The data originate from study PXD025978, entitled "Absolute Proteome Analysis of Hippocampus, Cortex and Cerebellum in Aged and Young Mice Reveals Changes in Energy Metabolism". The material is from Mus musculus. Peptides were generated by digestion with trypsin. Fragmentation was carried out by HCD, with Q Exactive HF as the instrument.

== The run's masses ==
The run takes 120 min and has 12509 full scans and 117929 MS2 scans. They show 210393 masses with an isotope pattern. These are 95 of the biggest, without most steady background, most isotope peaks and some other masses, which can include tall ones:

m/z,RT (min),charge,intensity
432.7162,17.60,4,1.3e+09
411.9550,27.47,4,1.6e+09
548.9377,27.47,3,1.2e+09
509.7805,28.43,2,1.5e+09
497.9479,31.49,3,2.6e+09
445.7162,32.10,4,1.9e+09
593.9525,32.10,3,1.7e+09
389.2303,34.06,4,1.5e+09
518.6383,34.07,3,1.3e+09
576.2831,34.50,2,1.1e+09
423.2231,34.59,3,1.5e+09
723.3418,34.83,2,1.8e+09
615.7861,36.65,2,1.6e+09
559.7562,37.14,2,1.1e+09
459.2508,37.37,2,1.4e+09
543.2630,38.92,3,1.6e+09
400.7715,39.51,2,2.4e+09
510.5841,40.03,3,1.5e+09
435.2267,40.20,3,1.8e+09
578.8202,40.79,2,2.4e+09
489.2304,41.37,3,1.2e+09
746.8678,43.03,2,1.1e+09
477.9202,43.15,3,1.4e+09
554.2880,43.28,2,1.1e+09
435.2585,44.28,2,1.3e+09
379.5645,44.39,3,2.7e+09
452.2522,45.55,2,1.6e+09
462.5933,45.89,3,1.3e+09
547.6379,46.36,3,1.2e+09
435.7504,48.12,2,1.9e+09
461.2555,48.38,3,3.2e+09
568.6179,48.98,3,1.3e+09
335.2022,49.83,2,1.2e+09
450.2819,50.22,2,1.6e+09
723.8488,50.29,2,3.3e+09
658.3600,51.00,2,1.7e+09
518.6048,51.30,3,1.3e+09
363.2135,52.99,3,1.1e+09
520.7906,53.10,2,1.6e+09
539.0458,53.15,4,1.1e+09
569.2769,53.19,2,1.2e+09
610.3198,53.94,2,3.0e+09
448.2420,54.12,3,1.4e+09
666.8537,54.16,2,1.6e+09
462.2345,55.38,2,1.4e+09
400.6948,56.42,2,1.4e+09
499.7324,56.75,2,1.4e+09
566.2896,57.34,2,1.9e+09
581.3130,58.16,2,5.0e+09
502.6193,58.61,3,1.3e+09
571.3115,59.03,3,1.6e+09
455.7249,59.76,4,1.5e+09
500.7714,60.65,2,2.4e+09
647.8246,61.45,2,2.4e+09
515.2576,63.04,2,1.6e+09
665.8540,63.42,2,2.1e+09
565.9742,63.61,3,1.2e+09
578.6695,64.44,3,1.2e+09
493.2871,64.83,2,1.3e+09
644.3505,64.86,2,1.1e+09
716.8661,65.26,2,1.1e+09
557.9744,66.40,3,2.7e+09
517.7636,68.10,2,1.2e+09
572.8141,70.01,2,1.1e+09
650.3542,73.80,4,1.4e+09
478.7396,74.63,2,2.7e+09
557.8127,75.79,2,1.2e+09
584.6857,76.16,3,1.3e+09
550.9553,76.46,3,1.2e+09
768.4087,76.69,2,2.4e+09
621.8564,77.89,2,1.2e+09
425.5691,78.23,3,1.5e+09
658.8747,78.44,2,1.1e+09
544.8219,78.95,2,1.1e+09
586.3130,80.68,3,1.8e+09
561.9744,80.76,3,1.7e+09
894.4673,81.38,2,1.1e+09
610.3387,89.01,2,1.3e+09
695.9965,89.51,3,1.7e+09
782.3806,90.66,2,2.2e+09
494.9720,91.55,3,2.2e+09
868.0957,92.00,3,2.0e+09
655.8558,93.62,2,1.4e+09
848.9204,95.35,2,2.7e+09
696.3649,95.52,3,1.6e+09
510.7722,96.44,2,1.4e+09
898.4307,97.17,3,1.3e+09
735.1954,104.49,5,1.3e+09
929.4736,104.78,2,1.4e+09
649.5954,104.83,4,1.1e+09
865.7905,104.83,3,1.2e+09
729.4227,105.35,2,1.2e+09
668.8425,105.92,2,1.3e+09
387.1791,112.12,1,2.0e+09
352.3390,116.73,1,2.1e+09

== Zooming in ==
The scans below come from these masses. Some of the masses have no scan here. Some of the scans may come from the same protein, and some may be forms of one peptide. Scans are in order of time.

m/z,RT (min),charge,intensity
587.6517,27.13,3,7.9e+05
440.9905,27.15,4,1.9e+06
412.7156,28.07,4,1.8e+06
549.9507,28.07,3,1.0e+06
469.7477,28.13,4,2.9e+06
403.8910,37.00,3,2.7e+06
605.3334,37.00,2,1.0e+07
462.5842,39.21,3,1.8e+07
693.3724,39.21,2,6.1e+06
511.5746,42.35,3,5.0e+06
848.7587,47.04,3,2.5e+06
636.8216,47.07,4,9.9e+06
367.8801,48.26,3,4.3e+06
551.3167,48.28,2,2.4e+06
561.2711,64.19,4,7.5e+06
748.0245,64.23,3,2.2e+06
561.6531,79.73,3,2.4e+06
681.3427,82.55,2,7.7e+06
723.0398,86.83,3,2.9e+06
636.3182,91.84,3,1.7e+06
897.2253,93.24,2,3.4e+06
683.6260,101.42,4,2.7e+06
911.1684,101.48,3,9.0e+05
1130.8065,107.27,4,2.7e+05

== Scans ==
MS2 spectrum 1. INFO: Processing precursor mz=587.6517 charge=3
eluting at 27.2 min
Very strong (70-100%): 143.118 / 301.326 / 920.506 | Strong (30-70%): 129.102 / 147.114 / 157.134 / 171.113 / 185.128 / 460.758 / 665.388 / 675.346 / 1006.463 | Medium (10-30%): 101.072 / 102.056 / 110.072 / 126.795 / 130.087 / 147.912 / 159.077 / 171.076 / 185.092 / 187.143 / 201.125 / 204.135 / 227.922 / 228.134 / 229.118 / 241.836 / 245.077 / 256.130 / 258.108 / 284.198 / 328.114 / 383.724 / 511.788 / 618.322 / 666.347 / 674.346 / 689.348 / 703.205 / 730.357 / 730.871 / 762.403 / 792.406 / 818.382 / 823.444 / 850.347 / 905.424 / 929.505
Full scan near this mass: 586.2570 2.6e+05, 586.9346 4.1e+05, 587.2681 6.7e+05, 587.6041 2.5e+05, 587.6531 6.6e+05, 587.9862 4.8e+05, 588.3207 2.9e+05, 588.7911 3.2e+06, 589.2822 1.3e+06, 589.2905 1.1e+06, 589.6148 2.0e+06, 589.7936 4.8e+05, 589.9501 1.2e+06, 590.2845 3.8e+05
Marked peaks: 920.506: y9, 185.128: b2, 460.758: y9 2+, 129.102: y1-H2O, 665.388: y6, 675.346: y14 2+, 147.114: y1, 157.134: a2, 102.056: immonium E, 256.130: int. TPG, 130.087: y1-NH3, 284.198: b3, 101.072: immonium Q, 110.072: immonium H, 258.108: int. GAE, 666.347: y14-H2O 2+, 730.871: y15-NH3 2+, 823.444: y8, 383.724: y7 2+
Top hit: IAVQGAEATPGTPGHARK
Chance of being right: 90%
Protein: Microtubule-associated serine/threonine-protein kinase 3 (Mast3, Q3U214)

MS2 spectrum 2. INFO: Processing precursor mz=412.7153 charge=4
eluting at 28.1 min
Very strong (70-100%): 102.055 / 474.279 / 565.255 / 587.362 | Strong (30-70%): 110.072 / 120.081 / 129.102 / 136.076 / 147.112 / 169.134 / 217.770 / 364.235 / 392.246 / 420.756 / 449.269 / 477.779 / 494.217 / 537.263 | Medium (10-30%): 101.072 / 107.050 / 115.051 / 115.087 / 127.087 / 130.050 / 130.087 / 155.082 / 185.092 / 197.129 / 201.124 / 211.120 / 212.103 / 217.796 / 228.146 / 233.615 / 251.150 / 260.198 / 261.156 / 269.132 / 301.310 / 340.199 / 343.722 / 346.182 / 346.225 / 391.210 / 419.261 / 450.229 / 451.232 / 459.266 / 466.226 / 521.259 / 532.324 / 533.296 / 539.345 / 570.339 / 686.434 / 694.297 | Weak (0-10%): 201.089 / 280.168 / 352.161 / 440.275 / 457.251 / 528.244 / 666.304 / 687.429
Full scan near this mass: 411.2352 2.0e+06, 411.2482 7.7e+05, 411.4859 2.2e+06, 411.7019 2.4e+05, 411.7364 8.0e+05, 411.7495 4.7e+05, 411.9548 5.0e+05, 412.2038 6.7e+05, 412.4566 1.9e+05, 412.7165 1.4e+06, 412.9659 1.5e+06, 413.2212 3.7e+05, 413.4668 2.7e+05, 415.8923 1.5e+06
Marked peaks: 587.362: y5, 474.279: y4, 102.055: immonium E, 565.255: b5, 392.246: y7 2+, 477.779: y10 2+, 537.263: a5, 494.217: b4, 129.102: y1-H2O, 136.076: immonium Y, 169.134: int. PV-CO, 147.112: y1, 420.756: y8 2+, 449.269: y9 2+, 130.087: y1-NH3, 686.434: y6, 197.129: int. PV, 155.082: int. GP, 533.296: y11-H2O 2+, 391.210: b3, 228.146: b2, 466.226: a4, 211.120: b2-NH3, 127.087: int. GP-CO, 570.339: y5-NH3, 115.051: int. GG, 343.722: y6 2+, 694.297: b6, 212.103: int. GGP, 261.156: y2, 201.089: int. AE, 457.251: y4-NH3, 666.304: a6
Top hit: ARYCAEGGGPVLGRNK
Chance of being right: 99%
Protein: Voltage-dependent L-type calcium channel subunit beta-1 (Cacnb1, Q8R3Z5)

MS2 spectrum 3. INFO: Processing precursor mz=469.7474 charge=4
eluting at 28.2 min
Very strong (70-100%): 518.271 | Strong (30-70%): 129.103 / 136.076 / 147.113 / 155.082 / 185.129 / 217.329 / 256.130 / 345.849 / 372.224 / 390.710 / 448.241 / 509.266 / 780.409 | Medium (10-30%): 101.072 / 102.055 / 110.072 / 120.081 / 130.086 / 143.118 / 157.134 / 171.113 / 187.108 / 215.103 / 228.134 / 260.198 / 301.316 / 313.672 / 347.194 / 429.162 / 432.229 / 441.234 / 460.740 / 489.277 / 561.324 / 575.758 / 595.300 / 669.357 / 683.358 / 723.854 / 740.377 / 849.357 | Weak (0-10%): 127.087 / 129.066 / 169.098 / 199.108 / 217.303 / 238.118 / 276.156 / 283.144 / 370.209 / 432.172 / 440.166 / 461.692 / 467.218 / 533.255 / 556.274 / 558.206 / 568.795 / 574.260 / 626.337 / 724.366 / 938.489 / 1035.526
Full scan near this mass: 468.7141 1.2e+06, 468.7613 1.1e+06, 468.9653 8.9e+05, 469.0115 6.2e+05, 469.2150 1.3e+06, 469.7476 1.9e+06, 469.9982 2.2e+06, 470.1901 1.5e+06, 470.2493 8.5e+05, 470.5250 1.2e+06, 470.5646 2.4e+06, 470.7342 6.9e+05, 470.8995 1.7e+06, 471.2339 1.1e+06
Against scan 1, this peptide measures about 115.03 Da heavier. The peaks in common include scan 1's b2. Moved by the same mass, divided by the ion's charge: scan 1's y6 to 780.409 (y7 here), y7 2+ to 441.234 (y8 2+ here), y9 to 1035.526 (y10 here), y9 2+ to 518.271 (y10 2+ here).
Marked peaks: 518.271: y10 2+, 780.409: y7, 390.710: y7 2+, 345.849: y10 3+, 509.266: y10-H2O 2+, 155.082: int. PG, 256.130: int. TPG, 185.129: b2, 102.055: immonium E, 460.740: y9-H2O 2+, 432.229: y8-H2O 2+, 441.234: y8 2+, 110.072: immonium H, 157.134: a2, 228.134: int. VQ, 669.357: b7, 313.672: y5 2+, 489.277: y4, 723.854: y15-H2O 2+, 101.072: immonium Q, 683.358: y6, 143.118: int. AV-CO, 171.113: int. AV, 568.795: y11 2+, 1035.526: y10, 238.118: int. TPG-H2O, 127.087: int. PG-CO, 938.489: b10, 129.066: int. GA, 626.337: y5, 199.108: int. TP
Top hit: IAVQGAEATPGTPGHARKD
Chance of being right: 99%
Protein: Microtubule-associated serine/threonine-protein kinase 3 (Mast3, Q3U214)

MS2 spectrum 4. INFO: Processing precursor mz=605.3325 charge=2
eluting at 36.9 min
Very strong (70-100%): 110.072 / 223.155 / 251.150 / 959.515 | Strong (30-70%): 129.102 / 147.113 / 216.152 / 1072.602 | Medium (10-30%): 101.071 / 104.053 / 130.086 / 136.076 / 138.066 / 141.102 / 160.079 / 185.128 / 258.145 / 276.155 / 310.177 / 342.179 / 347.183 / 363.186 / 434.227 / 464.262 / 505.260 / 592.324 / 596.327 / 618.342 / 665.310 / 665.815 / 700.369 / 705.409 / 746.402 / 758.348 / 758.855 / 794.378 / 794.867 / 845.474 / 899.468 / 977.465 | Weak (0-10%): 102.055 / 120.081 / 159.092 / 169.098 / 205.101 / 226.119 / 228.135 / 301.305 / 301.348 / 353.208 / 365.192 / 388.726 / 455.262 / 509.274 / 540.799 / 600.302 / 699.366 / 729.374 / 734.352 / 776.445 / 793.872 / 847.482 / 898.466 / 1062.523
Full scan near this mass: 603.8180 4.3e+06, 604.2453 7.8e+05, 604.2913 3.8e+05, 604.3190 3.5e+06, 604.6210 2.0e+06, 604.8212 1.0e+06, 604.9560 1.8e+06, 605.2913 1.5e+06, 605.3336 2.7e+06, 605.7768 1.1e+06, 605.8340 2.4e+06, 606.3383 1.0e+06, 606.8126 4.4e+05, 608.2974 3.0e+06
Marked peaks: 110.072: immonium H, 251.150: b2, 223.155: a2, 959.515: y9, 147.113: y1, 129.102: y1-H2O, 1072.602: y10, 505.260: y5, 130.086: y1-NH3, 434.227: y4, 363.186: y3, 592.324: b5, 347.183: b3-H2O, 258.145: y2-H2O, 276.155: y2, 596.327: precursor-H2O 2+, 705.409: b6, 845.474: y8, 464.262: b4, 185.128: int. IA, 746.402: y7, 618.342: y6, 101.071: immonium Q, 342.179: int. NVQ, 365.192: b3, 353.208: b6 2+, 228.135: int. LN, 102.055: immonium E, 847.482: b8, 776.445: b7, 455.262: int. LNVQ, 729.374: y7-NH3, 388.726: b7 2+
Top hit: HLNVQIAASEK
Chance of being right: 99%
Protein: Voltage-dependent L-type calcium channel subunit beta-1 (Cacnb1, Q8R3Z5)

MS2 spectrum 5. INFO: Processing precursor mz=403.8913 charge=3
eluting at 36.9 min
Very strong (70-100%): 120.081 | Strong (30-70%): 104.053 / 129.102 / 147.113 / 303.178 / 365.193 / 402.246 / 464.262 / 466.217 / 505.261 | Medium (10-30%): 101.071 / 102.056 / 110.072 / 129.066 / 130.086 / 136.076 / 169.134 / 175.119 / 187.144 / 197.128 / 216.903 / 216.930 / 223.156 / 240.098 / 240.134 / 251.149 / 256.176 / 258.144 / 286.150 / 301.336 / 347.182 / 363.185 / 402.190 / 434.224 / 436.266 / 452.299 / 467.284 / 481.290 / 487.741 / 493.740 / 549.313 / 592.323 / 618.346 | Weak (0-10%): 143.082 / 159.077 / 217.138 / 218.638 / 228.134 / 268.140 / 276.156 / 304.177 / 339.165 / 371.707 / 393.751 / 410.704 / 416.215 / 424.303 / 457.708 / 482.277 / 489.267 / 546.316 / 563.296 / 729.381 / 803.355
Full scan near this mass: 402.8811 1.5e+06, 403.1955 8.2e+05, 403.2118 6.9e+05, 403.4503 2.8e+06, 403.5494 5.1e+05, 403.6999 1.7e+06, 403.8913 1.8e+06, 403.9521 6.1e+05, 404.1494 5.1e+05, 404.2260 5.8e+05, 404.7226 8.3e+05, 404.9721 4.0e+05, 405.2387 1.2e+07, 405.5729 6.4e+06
The same neutral mass as scan 4, in a different charge state and at about the same time. Shared peaks include scan 4's b4, b5, y1, y2, y3, y4, y5 and y6.
Marked peaks: 129.102: y1-H2O, 147.113: y1, 505.261: y5, 365.193: b3, 464.262: b4, 130.086: y1-NH3, 434.224: y4, 347.182: b3-H2O, 251.149: b2, 363.185: y3, 592.323: b5, 110.072: immonium H, 101.071: immonium Q, 618.346: y6, 258.144: y2-H2O, 102.056: immonium E, 436.266: a4, 223.156: a2, 276.156: y2, 729.381: y7-NH3, 416.215: y4-H2O
Top hit: HLNVQIAASEK
Chance of being right: 99%
Protein: Voltage-dependent L-type calcium channel subunit beta-1 (Cacnb1, Q8R3Z5)

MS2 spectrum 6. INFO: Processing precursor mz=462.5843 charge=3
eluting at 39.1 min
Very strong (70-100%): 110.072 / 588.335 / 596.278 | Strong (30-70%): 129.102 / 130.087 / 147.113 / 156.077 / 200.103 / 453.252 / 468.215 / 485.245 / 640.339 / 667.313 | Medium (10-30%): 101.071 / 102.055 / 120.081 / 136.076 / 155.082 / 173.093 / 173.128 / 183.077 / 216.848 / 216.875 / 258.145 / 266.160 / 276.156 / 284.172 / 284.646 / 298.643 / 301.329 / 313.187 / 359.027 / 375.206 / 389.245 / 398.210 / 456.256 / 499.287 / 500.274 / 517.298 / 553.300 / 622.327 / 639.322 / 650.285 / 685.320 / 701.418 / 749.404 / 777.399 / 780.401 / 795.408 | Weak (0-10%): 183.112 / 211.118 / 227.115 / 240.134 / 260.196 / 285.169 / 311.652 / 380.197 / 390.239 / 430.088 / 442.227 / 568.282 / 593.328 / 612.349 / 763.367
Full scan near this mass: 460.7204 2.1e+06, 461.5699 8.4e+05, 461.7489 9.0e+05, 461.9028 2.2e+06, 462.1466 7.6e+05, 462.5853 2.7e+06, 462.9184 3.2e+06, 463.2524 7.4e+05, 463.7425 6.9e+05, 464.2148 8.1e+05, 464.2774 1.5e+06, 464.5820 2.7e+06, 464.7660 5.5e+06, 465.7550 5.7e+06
Marked peaks: 588.335: y5, 596.278: b5-H2O, 147.113: y1, 667.313: b6-H2O, 129.102: y1-H2O, 130.087: y1-NH3, 485.245: int. AERQ, 468.215: b4-H2O, 200.103: int. QA, 101.071: immonium Q, 258.145: y2-H2O, 276.156: y2, 313.187: int. QAL, 701.418: y6, 102.055: a1, 298.643: b5-H2O 2+, 500.274: y4-NH3, 183.077: b2-H2O, 517.298: y4, 780.401: b7-H2O, 173.093: a2, 685.320: b6, 499.287: y4-H2O, 593.328: y10 2+, 442.227: int. AQLE, 285.169: int. RQ
Top hit: EAERQALAQLEK
Chance of being right: 99%
Protein: Voltage-dependent L-type calcium channel subunit beta-1 (Cacnb1, Q8R3Z5)

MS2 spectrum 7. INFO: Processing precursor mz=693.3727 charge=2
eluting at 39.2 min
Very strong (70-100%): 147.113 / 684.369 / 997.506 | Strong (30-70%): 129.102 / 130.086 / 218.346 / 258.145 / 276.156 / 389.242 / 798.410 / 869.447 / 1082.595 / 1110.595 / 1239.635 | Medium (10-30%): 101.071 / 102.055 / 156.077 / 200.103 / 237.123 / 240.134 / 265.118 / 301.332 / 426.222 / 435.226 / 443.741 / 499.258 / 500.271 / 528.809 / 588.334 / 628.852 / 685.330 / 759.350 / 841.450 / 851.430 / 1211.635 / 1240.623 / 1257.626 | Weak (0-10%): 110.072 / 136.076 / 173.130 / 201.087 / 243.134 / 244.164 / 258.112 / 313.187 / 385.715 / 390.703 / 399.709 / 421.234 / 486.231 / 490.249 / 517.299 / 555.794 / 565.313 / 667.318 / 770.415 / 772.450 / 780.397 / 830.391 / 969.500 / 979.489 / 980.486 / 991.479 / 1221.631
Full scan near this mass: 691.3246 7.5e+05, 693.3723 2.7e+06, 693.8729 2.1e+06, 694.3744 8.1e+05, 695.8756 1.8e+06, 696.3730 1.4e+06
Same neutral mass as scan 6, at another charge and at about the same time. The peaks in common include that scan's b6, y1, y2, y4 and y5.
Marked peaks: 997.506: b9, 147.113: y1, 684.369: precursor-H2O 2+, 1239.635: b11, 869.447: b8, 258.145: y2-H2O, 129.102: y1-H2O, 798.410: b7, 1110.595: b10, 276.156: y2, 389.242: y3, 130.086: y1-NH3, 1082.595: a10, 499.258: b9 2+, 101.071: immonium Q, 685.330: b6, 588.334: y5, 628.852: y11 2+, 200.103: int. QA, 102.055: a1, 426.222: b8-H2O 2+, 435.226: b8 2+, 528.809: y9 2+, 841.450: a8, 1211.635: a11, 500.271: y4-NH3, 851.430: b8-H2O, 1221.631: b11-H2O, 770.415: a7, 517.299: y4, 980.486: b9-NH3, 486.231: b4, 667.318: b6-H2O, 243.134: int. LE, 979.489: b9-H2O, 399.709: b7 2+, 780.397: b7-H2O, 772.450: y7, 490.249: b9-H2O 2+, 555.794: b10 2+, 390.703: b7-H2O 2+, 313.187: int. QAL, 201.087: b2
Top hit: EAERQALAQLEK
Chance of being right: 99%
Protein: Voltage-dependent L-type calcium channel subunit beta-1 (Cacnb1, Q8R3Z5)

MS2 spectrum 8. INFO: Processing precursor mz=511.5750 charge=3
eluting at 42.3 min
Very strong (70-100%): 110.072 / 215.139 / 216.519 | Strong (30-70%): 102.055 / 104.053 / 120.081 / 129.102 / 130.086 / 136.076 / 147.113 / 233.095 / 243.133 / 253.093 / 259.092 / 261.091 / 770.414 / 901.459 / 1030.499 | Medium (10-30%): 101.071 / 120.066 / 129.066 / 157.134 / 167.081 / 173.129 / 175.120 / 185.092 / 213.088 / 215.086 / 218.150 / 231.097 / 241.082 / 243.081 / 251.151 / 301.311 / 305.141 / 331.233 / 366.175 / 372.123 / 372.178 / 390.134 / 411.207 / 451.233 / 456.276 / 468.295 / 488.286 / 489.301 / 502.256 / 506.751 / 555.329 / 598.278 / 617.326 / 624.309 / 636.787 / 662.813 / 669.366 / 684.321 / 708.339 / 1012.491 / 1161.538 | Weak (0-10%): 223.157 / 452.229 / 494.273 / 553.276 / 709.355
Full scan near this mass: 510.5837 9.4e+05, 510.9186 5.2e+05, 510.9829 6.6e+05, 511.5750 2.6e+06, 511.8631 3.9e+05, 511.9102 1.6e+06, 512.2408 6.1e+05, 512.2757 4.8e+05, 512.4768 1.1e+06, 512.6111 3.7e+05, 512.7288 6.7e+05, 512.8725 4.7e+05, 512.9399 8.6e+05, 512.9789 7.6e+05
Marked peaks: 215.139: a2, 110.072: immonium H, 102.055: immonium E, 147.113: y1, 233.095: int. MT, 129.102: y1-H2O, 770.414: y7, 243.133: b2, 104.053: immonium M, 261.091: int. EM, 130.086: y1-NH3, 901.459: y8, 1030.499: y9, 259.092: int. EE, 669.366: y6, 372.123: int. EEM-H2O, 218.150: y2, 231.097: int. EE-CO, 243.081: int. EM-H2O, 555.329: y5, 331.233: y3, 506.751: y9-H2O 2+, 468.295: y4, 390.134: int. EEM, 241.082: int. EE-H2O, 636.787: y11-H2O 2+, 372.178: b3, 1012.491: y9-H2O, 251.151: int. HL, 215.086: int. MT-H2O, 451.233: y8 2+, 1161.538: y10, 223.157: int. HL-CO
Top hit: IEEMEMTNSHLAK
Chance of being right: 99%
Protein: Leucine-rich repeat flightless-interacting protein 2 (Lrrfip2, Q91WK0)

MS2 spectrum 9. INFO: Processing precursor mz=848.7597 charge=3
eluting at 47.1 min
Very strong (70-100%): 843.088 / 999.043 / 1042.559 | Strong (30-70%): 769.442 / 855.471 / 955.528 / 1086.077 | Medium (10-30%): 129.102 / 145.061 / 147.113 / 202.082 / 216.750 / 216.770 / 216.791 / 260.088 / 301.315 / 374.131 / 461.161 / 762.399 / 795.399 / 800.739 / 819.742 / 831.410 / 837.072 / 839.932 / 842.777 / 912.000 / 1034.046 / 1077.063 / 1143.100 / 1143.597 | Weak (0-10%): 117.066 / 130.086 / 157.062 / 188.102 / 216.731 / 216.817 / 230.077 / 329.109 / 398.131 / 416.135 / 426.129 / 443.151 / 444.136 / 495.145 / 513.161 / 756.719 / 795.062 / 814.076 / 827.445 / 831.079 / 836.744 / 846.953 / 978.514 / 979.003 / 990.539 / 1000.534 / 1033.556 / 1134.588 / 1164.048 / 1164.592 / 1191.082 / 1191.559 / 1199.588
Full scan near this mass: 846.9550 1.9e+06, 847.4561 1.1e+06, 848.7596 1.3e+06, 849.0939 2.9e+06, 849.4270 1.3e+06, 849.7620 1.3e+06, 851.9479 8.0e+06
Marked peaks: 1042.559: y21 2+, 843.088: precursor-NH3 3+, 999.043: y20 2+, 1086.077: y22 2+, 855.471: y17 2+, 955.528: y19 2+, 769.442: y15 2+, 912.000: y18 2+, 260.088: b3, 1143.597: y23 2+ isotope, 145.061: b2, 147.113: y1, 800.739: y24 3+, 374.131: b4, 1077.063: y22-H2O 2+, 1143.100: y23 2+, 762.399: y23 3+, 461.161: b5, 202.082: int. NS, 129.102: y1-H2O, 1034.046: y21-NH3 2+, 444.136: b5-NH3, 443.151: b5-H2O, 230.077: int. DN, 130.086: y1-NH3, 1199.588: b25 2+, 1033.556: y21-H2O 2+, 1134.588: y23-NH3 2+, 117.066: a2, 990.539: y20-NH3 2+, 1191.082: b25-NH3 2+, 846.953: y17-NH3 2+
Top hit: SGDNSSSSLGDVVTGTRRPTPPASAK
Chance of being right: 90%
Protein: Voltage-dependent L-type calcium channel subunit beta-1 (Cacnb1, Q8R3Z5)

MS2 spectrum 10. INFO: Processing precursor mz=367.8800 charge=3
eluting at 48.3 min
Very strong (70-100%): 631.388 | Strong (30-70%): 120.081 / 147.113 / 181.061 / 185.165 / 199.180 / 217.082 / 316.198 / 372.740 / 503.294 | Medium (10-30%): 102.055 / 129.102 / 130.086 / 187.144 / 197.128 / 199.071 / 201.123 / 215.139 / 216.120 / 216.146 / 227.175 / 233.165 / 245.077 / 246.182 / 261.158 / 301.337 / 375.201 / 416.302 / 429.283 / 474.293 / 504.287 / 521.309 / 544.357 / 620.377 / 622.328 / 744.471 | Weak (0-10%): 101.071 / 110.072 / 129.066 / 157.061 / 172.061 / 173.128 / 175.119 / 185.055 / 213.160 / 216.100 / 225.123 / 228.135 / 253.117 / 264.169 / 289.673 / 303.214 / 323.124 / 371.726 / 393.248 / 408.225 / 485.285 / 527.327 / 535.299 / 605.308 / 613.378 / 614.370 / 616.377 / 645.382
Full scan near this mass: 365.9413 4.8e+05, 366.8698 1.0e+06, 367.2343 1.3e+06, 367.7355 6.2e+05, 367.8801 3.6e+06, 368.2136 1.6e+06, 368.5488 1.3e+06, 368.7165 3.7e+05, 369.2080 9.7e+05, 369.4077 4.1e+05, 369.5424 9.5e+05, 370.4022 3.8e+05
Marked peaks: 631.388: y5, 217.082: a2, 372.740: y6 2+, 316.198: y5 2+, 147.113: y1, 245.077: b2, 129.102: y1-H2O, 544.357: y4, 744.471: y6, 130.086: y1-NH3, 102.055: immonium E, 416.302: y3, 429.283: y7 2+, 101.071: immonium Q, 264.169: y4-NH3 2+, 303.214: y2, 485.285: y8-NH3 2+, 613.378: y5-H2O, 527.327: y4-NH3
Top hit: DELLSQIRK
Chance of being right: 99%
Protein: Leucine-rich repeat flightless-interacting protein 2 (Lrrfip2, Q91WK0)

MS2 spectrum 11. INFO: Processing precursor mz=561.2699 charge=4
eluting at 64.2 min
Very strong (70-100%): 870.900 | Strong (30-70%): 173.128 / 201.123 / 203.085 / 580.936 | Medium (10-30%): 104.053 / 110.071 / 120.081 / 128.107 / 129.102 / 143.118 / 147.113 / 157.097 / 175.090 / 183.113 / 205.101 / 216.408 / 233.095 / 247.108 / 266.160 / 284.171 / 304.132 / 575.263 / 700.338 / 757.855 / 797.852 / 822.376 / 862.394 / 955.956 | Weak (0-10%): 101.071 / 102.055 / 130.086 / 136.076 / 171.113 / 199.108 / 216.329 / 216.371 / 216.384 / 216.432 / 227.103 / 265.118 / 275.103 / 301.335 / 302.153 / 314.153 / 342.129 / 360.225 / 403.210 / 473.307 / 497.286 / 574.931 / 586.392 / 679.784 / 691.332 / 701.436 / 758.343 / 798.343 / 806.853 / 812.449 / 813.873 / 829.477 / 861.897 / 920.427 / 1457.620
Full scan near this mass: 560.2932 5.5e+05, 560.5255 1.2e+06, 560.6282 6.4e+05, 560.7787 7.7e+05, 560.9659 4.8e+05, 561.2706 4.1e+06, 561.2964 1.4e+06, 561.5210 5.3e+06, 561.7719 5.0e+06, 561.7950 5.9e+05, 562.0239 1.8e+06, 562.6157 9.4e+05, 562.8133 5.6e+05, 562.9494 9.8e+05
Marked peaks: 870.900: y15 2+, 580.936: y15 3+, 203.085: int. MA, 173.128: a2, 201.123: b2, 110.071: immonium H, 700.338: y12 2+, 104.053: immonium M, 143.118: int. AV-CO, 284.171: y2, 304.132: int. TMA, 147.113: y1, 175.090: int. MA-CO, 822.376: y14 2+, 233.095: int. TM, 757.855: y13 2+, 955.956: y17 2+, 205.101: int. TM-CO, 862.394: y15-NH3 2+, 129.102: y1-H2O, 183.113: b2-H2O, 266.160: y2-H2O, 302.153: int. MAV, 861.897: y15-H2O 2+, 130.086: y1-NH3, 314.153: b3-H2O, 171.113: int. AV, 497.286: y4, 920.427: y16 2+, 342.129: int. PED, 199.108: int. PE-CO, 102.055: immonium E, 691.332: y12-H2O 2+, 227.103: int. PE
Top hit: VTMAVPEDLREACSNENVHK
Chance of being right: 99%
Protein: FMR1 autosomal homolog 2 (Fxr2, A0A991EKZ2)
Another precursor seems to contribute: EYQDLLNVK (2+, m/z 561.30): 360.225: y3, 473.307: y4, 586.392: y5, 829.477: y7

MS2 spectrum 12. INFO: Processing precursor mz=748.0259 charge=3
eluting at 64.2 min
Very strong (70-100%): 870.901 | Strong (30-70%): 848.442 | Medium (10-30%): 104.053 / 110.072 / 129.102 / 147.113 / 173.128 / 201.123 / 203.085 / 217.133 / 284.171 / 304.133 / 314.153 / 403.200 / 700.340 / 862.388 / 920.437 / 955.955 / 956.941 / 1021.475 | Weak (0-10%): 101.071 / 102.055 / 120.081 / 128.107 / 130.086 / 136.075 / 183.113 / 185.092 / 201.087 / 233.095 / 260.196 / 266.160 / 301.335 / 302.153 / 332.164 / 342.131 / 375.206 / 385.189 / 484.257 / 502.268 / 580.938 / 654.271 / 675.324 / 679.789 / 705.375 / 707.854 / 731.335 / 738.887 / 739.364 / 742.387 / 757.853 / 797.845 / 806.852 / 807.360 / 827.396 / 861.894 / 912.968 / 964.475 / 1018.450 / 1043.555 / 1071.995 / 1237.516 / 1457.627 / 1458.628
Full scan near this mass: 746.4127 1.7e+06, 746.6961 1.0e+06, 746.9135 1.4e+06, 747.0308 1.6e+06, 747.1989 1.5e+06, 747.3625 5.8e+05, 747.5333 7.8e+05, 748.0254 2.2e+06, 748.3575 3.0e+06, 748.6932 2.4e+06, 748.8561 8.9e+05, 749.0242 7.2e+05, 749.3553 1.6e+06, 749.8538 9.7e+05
Same neutral mass as scan 11, at another charge and at about the same time. Recurring here: scan 11's b2, y1, y2, y12 2+, y13 2+, y15 2+, y16 2+ and y17 2+.
Marked peaks: 870.901: y15 2+, 955.955: y17 2+, 1021.475: y18 2+, 403.200: b4, 110.072: immonium H, 173.128: a2, 920.437: y16 2+, 201.123: b2, 700.340: y12 2+, 284.171: y2, 104.053: immonium M, 314.153: b3-H2O, 147.113: y1, 862.388: y15-NH3 2+, 203.085: int. MA, 129.102: y1-H2O, 304.133: int. TMA, 1071.995: y19 2+, 130.086: y1-NH3, 183.113: b2-H2O, 375.206: a4, 502.268: b5, 266.160: y2-H2O, 233.095: int. TM, 861.894: y15-H2O 2+, 332.164: b3, 302.153: int. MAV, 385.189: b4-H2O, 342.131: int. PED, 757.853: y13 2+, 102.055: immonium E, 484.257: b5-H2O, 201.087: int. EA, 827.396: y7
Top hit: VTMAVPEDLREACSNENVHK
Chance of being right: 99%
Protein: FMR1 autosomal homolog 2 (Fxr2, A0A991EKZ2)

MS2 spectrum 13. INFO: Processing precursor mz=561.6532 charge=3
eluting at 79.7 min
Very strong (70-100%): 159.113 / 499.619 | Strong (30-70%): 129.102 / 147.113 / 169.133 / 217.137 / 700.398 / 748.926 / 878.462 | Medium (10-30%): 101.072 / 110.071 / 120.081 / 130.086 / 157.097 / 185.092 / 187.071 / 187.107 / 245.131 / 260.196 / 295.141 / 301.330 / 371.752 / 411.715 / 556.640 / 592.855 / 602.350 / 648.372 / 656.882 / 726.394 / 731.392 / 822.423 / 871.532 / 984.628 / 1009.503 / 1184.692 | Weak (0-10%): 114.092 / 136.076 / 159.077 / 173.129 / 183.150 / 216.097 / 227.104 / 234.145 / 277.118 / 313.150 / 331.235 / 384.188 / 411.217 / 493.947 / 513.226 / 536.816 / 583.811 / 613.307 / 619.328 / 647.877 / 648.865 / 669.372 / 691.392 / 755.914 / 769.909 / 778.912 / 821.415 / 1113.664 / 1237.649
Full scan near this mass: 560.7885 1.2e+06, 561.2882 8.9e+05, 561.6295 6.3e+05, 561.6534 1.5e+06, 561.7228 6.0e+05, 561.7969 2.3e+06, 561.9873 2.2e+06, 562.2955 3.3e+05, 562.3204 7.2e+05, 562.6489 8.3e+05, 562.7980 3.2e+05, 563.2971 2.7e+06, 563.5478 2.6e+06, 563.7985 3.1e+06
Marked peaks: 159.113: a2, 499.619: y14 3+, 700.398: y13 2+, 748.926: y14 2+, 147.113: y1, 129.102: y1-H2O, 130.086: y1-NH3, 187.107: b2, 656.882: y12 2+, 260.196: y2, 592.855: y11 2+, 157.097: int. PS-CO, 185.092: int. PS, 648.372: y12-NH3 2+, 295.141: int. PSQ-H2O, 101.072: immonium Q, 1184.692: y11, 371.752: y7 2+, 871.532: y8, 984.628: y9, 313.150: int. PSQ, 384.188: int. PSQA, 1113.664: y10, 216.097: int. SQ, 647.877: y12-H2O 2+, 513.226: int. PSQAE, 331.235: y3, 691.392: y13-H2O 2+
Top hit: SVPSQAEIEARLAALK
Chance of being right: 99%
Protein: Abscission/NoCut checkpoint regulator (Zfyve19, Q9DAZ9)
Another precursor seems to contribute: IMFEVQDLK (2+, m/z 561.80): 245.131: b2, 602.350: y5, 731.392: y6, 878.462: y7, 1009.503: y8

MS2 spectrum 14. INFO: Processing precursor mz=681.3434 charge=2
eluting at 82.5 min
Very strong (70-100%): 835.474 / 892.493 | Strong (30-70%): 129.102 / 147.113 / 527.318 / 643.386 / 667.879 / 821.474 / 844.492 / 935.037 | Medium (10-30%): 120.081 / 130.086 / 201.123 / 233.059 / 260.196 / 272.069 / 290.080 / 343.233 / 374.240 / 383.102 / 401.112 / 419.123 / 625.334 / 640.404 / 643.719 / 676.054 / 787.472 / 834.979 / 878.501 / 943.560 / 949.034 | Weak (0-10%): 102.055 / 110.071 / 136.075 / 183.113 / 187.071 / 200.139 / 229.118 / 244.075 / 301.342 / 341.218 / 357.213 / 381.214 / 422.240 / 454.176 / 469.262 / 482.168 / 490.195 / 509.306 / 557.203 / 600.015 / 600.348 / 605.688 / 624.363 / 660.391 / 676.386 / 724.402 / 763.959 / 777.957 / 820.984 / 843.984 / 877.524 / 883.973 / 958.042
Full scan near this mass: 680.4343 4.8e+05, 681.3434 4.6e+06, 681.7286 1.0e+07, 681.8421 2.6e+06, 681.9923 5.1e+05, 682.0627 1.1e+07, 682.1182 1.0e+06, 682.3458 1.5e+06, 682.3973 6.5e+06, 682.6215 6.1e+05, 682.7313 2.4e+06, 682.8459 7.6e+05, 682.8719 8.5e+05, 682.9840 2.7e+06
Marked peaks: 844.492: y8, 527.318: y5, 147.113: y1, 129.102: y1-H2O, 343.233: y3, 130.086: y1-NH3, 401.112: b4-H2O, 943.560: y9, 120.081: immonium F, 640.404: y6, 272.069: b3-H2O, 419.123: b4, 787.472: y7, 290.080: b3, 102.055: a1, 557.203: b6-H2O, 509.306: y5-H2O, 381.214: int. PSPV, 187.071: b2
Top hit: EGCEVGFIPSPVK
Chance of being right: 99%
Protein: Voltage-dependent L-type calcium channel subunit beta-1 (Cacnb1, Q8R3Z5)

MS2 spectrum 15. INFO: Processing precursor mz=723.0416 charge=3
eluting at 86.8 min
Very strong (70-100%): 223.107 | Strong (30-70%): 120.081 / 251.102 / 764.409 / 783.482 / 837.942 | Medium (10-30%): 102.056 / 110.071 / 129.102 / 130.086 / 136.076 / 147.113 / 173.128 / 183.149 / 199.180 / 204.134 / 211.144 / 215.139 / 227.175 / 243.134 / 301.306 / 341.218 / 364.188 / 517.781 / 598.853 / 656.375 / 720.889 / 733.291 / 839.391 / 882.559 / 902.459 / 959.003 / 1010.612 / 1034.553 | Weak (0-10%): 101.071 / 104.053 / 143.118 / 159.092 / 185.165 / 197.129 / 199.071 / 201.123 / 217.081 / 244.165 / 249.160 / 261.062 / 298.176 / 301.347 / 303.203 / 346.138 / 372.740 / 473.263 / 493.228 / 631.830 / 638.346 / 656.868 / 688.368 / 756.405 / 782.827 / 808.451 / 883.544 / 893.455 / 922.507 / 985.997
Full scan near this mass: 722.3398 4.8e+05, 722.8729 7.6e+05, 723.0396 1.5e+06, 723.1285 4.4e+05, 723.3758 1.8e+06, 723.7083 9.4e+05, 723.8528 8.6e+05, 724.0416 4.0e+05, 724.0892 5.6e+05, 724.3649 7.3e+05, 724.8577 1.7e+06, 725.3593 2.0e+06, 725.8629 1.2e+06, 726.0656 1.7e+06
Marked peaks: 223.107: a2, 251.102: b2, 783.482: y7, 120.081: immonium F, 837.942: y15 2+, 764.409: y14 2+, 136.076: immonium Y, 243.134: int. LE, 129.102: y1-H2O, 1010.612: y9, 147.113: y1, 902.459: y16 2+, 204.134: y2, 364.188: b3, 959.003: y17 2+, 882.559: y8, 102.056: immonium E, 215.139: int. LE-CO, 130.086: y1-NH3, 656.375: y12 2+, 598.853: y11 2+, 720.889: y13 2+, 101.071: immonium Q, 303.203: y3, 199.071: int. SE-H2O, 893.455: y16-H2O 2+, 197.129: int. VP, 217.081: int. SE, 493.228: b4
Top hit: SYLEFSEDSVQVPRNLVGK
Chance of being right: 99%
Protein: FMR1 autosomal homolog 2 (Fxr2, A0A991EKZ2)

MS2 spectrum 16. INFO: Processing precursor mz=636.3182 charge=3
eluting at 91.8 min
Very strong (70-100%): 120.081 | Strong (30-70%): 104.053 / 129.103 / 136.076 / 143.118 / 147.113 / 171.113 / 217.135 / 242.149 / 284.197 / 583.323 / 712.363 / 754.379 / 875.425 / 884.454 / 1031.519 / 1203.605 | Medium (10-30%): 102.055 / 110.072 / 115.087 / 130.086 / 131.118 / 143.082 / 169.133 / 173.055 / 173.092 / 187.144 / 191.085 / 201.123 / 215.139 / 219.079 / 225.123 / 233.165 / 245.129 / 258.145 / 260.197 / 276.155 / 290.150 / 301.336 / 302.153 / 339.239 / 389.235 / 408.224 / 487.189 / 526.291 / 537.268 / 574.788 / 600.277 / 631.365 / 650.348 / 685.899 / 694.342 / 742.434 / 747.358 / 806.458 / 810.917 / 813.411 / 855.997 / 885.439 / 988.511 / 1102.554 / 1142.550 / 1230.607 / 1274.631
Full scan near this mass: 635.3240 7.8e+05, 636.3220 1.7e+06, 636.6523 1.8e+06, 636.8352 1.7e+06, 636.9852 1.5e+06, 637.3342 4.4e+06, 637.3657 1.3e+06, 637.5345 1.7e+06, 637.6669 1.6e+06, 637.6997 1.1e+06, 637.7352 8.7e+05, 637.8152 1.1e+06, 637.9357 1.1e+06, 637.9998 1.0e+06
Marked peaks: 875.425: y7, 147.113: y1, 171.113: b2, 136.076: immonium Y, 143.118: a2, 583.323: y5, 104.053: immonium M, 284.197: b3, 712.363: y6, 129.103: y1-H2O, 1203.605: y10, 1102.554: y9, 130.086: y1-NH3, 219.079: int. MS, 988.511: y8, 110.072: immonium H, 1274.631: y11, 191.085: int. MS-CO, 258.145: y2-H2O, 276.155: y2, 302.153: int. GLM, 102.055: immonium E, 173.092: int. AT
Top hit: IGLMSMATNLYEGHIEK
Chance of being right: 99%
Protein: Microtubule-associated serine/threonine-protein kinase 3 (Mast3, Q3U214)

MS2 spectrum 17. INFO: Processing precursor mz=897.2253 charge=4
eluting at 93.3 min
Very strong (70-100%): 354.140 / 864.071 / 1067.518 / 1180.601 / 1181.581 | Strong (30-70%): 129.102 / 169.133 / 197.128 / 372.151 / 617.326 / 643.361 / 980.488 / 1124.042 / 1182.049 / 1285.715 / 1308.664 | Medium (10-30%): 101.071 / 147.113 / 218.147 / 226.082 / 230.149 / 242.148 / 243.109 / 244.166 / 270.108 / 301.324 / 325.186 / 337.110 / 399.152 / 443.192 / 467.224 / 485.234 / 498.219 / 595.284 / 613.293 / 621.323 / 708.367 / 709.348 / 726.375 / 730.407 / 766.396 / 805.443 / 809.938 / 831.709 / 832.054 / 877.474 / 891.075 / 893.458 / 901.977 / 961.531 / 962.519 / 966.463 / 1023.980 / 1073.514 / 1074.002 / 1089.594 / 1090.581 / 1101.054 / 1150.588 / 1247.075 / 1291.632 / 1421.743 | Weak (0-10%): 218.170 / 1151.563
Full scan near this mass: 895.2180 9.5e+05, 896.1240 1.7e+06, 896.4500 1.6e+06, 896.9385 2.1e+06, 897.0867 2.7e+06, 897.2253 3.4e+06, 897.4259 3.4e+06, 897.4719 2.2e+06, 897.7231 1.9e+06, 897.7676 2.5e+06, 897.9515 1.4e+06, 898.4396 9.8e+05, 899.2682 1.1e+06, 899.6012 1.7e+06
Marked peaks: 1285.715: y12, 643.361: y12 2+, 129.102: y1-H2O, 961.531: y9, 101.071: immonium Q, 147.113: y1, 1150.588: b22 2+, 901.977: b17 2+, 244.166: y2, 1101.054: b21 2+, 809.938: b15 2+, 1089.594: y10, 805.443: y7, 230.149: b2, 621.323: y5
Top hit: TKPVAFAVRTNVGYNPSPGDEVPVQGVAITFEPK isolated at M+1
Chance of being right: 90%
Protein: Voltage-dependent L-type calcium channel subunit beta-1 (Cacnb1, Q8R3Z5)

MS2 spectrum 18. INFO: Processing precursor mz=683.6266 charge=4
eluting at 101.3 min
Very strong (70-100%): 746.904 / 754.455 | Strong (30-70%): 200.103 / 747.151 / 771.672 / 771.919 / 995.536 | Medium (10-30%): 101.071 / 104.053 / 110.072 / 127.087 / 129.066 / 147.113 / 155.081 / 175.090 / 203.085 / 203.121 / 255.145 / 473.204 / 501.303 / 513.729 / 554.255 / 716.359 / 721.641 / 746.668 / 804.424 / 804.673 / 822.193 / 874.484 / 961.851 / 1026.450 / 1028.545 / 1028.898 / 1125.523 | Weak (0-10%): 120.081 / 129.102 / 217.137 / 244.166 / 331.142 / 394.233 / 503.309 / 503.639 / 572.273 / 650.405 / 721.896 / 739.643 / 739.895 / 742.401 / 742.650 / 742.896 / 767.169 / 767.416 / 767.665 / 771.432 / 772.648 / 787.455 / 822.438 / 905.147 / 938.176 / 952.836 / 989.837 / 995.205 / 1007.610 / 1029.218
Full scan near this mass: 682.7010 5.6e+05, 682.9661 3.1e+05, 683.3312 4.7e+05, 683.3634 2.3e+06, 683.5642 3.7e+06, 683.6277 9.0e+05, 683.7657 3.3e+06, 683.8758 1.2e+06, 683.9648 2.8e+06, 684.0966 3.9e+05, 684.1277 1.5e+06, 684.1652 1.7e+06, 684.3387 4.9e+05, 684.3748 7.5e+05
Marked peaks: 754.455: y14 2+, 1026.450: b9, 554.255: b5, 473.204: int. PPYD, 1125.523: b10, 147.113: y1, 501.303: y5, 513.729: b9 2+, 104.053: immonium M, 110.072: immonium H, 503.639: y14 3+ isotope, 572.273: int. PPYDV, 503.309: y14 3+, 129.102: y1-H2O
Top hit: STEHVPPYDVVPSMRPIILVGPSLK
Chance of being right: 90%
Protein: Voltage-dependent L-type calcium channel subunit beta-1 (Cacnb1, Q8R3Z5)

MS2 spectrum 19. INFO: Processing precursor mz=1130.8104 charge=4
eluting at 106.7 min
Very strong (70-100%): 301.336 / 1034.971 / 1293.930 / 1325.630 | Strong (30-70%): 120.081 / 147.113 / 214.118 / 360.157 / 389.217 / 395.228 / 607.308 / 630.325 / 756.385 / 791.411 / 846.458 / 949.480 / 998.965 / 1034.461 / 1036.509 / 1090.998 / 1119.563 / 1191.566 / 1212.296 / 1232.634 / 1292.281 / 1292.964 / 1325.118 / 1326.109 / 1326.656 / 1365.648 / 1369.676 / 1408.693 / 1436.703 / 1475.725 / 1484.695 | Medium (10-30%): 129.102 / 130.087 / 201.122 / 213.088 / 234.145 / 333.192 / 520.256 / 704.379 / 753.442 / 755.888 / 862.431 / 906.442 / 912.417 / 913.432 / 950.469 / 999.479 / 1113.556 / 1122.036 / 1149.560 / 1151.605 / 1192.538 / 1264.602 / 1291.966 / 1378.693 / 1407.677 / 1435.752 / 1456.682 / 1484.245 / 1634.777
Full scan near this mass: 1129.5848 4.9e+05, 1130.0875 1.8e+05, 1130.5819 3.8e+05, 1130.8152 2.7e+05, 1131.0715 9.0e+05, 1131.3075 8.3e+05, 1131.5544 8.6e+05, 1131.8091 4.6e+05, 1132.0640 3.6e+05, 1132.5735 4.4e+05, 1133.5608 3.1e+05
Marked peaks: nothing assigned
Top hit: none found

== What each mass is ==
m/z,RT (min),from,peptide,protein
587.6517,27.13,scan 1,IAVQGAEATPGTPGHARK,Mast3
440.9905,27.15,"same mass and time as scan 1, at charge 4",IAVQGAEATPGTPGHARK,Mast3
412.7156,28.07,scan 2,ARYCAEGGGPVLGRNK,Cacnb1
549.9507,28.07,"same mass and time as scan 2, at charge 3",ARYCAEGGGPVLGRNK,Cacnb1
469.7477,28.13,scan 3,IAVQGAEATPGTPGHARKD,Mast3
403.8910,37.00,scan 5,HLNVQIAASEK,Cacnb1
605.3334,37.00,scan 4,HLNVQIAASEK,Cacnb1
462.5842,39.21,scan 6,EAERQALAQLEK,Cacnb1
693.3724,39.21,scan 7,EAERQALAQLEK,Cacnb1
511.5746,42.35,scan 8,IEEMEMTNSHLAK,Lrrfip2
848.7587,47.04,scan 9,SGDNSSSSLGDVVTGTRRPTPPASAK,Cacnb1
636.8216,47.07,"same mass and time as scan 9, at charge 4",SGDNSSSSLGDVVTGTRRPTPPASAK,Cacnb1
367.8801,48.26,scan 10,DELLSQIRK,Lrrfip2
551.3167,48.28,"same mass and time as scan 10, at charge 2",DELLSQIRK,Lrrfip2
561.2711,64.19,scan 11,VTMAVPEDLREACSNENVHK,Fxr2
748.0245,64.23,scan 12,VTMAVPEDLREACSNENVHK,Fxr2
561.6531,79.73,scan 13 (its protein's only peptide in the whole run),SVPSQAEIEARLAALK,Zfyve19 (rests on one peptide)
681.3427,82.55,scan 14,EGCEVGFIPSPVK,Cacnb1
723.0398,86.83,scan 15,SYLEFSEDSVQVPRNLVGK,Fxr2
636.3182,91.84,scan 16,IGLMSMATNLYEGHIEK,Mast3
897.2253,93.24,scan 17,TKPVAFAVRTNVGYNPSPGDEVPVQGVAITFEPK isolated at M+1,Cacnb1
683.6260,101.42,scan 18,STEHVPPYDVVPSMRPIILVGPSLK,Cacnb1
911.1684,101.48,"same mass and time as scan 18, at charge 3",STEHVPPYDVVPSMRPIILVGPSLK,Cacnb1
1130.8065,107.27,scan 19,no label,-

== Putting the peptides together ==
- Scans 1, 3 and 16: 3 peptides of Microtubule-associated serine/threonine-protein kinase 3 (Mast3, Q3U214). These scans cover residues 536-552 and 1303-1321 of its 1321 residues.
- Scans 2, 4, 5, 6, 7, 9, 14, 17 and 18: 7 peptides of Voltage-dependent L-type calcium channel subunit beta-1 (Cacnb1, Q8R3Z5). These scans cover residues 84-95, 98-131, 152-164, 186-211, 216-240, 366-376 and 569-584 of its 597 residues.
- Scans 8 and 10: 2 peptides of Leucine-rich repeat flightless-interacting protein 2 (Lrrfip2, Q91WK0). These scans cover residues 272-280 and 387-399 of its 415 residues.
- Scans 11, 12 and 15: 2 peptides of FMR1 autosomal homolog 2 (Fxr2, A0A991EKZ2). These scans cover residues 214-233 and 362-380 of its 749 residues.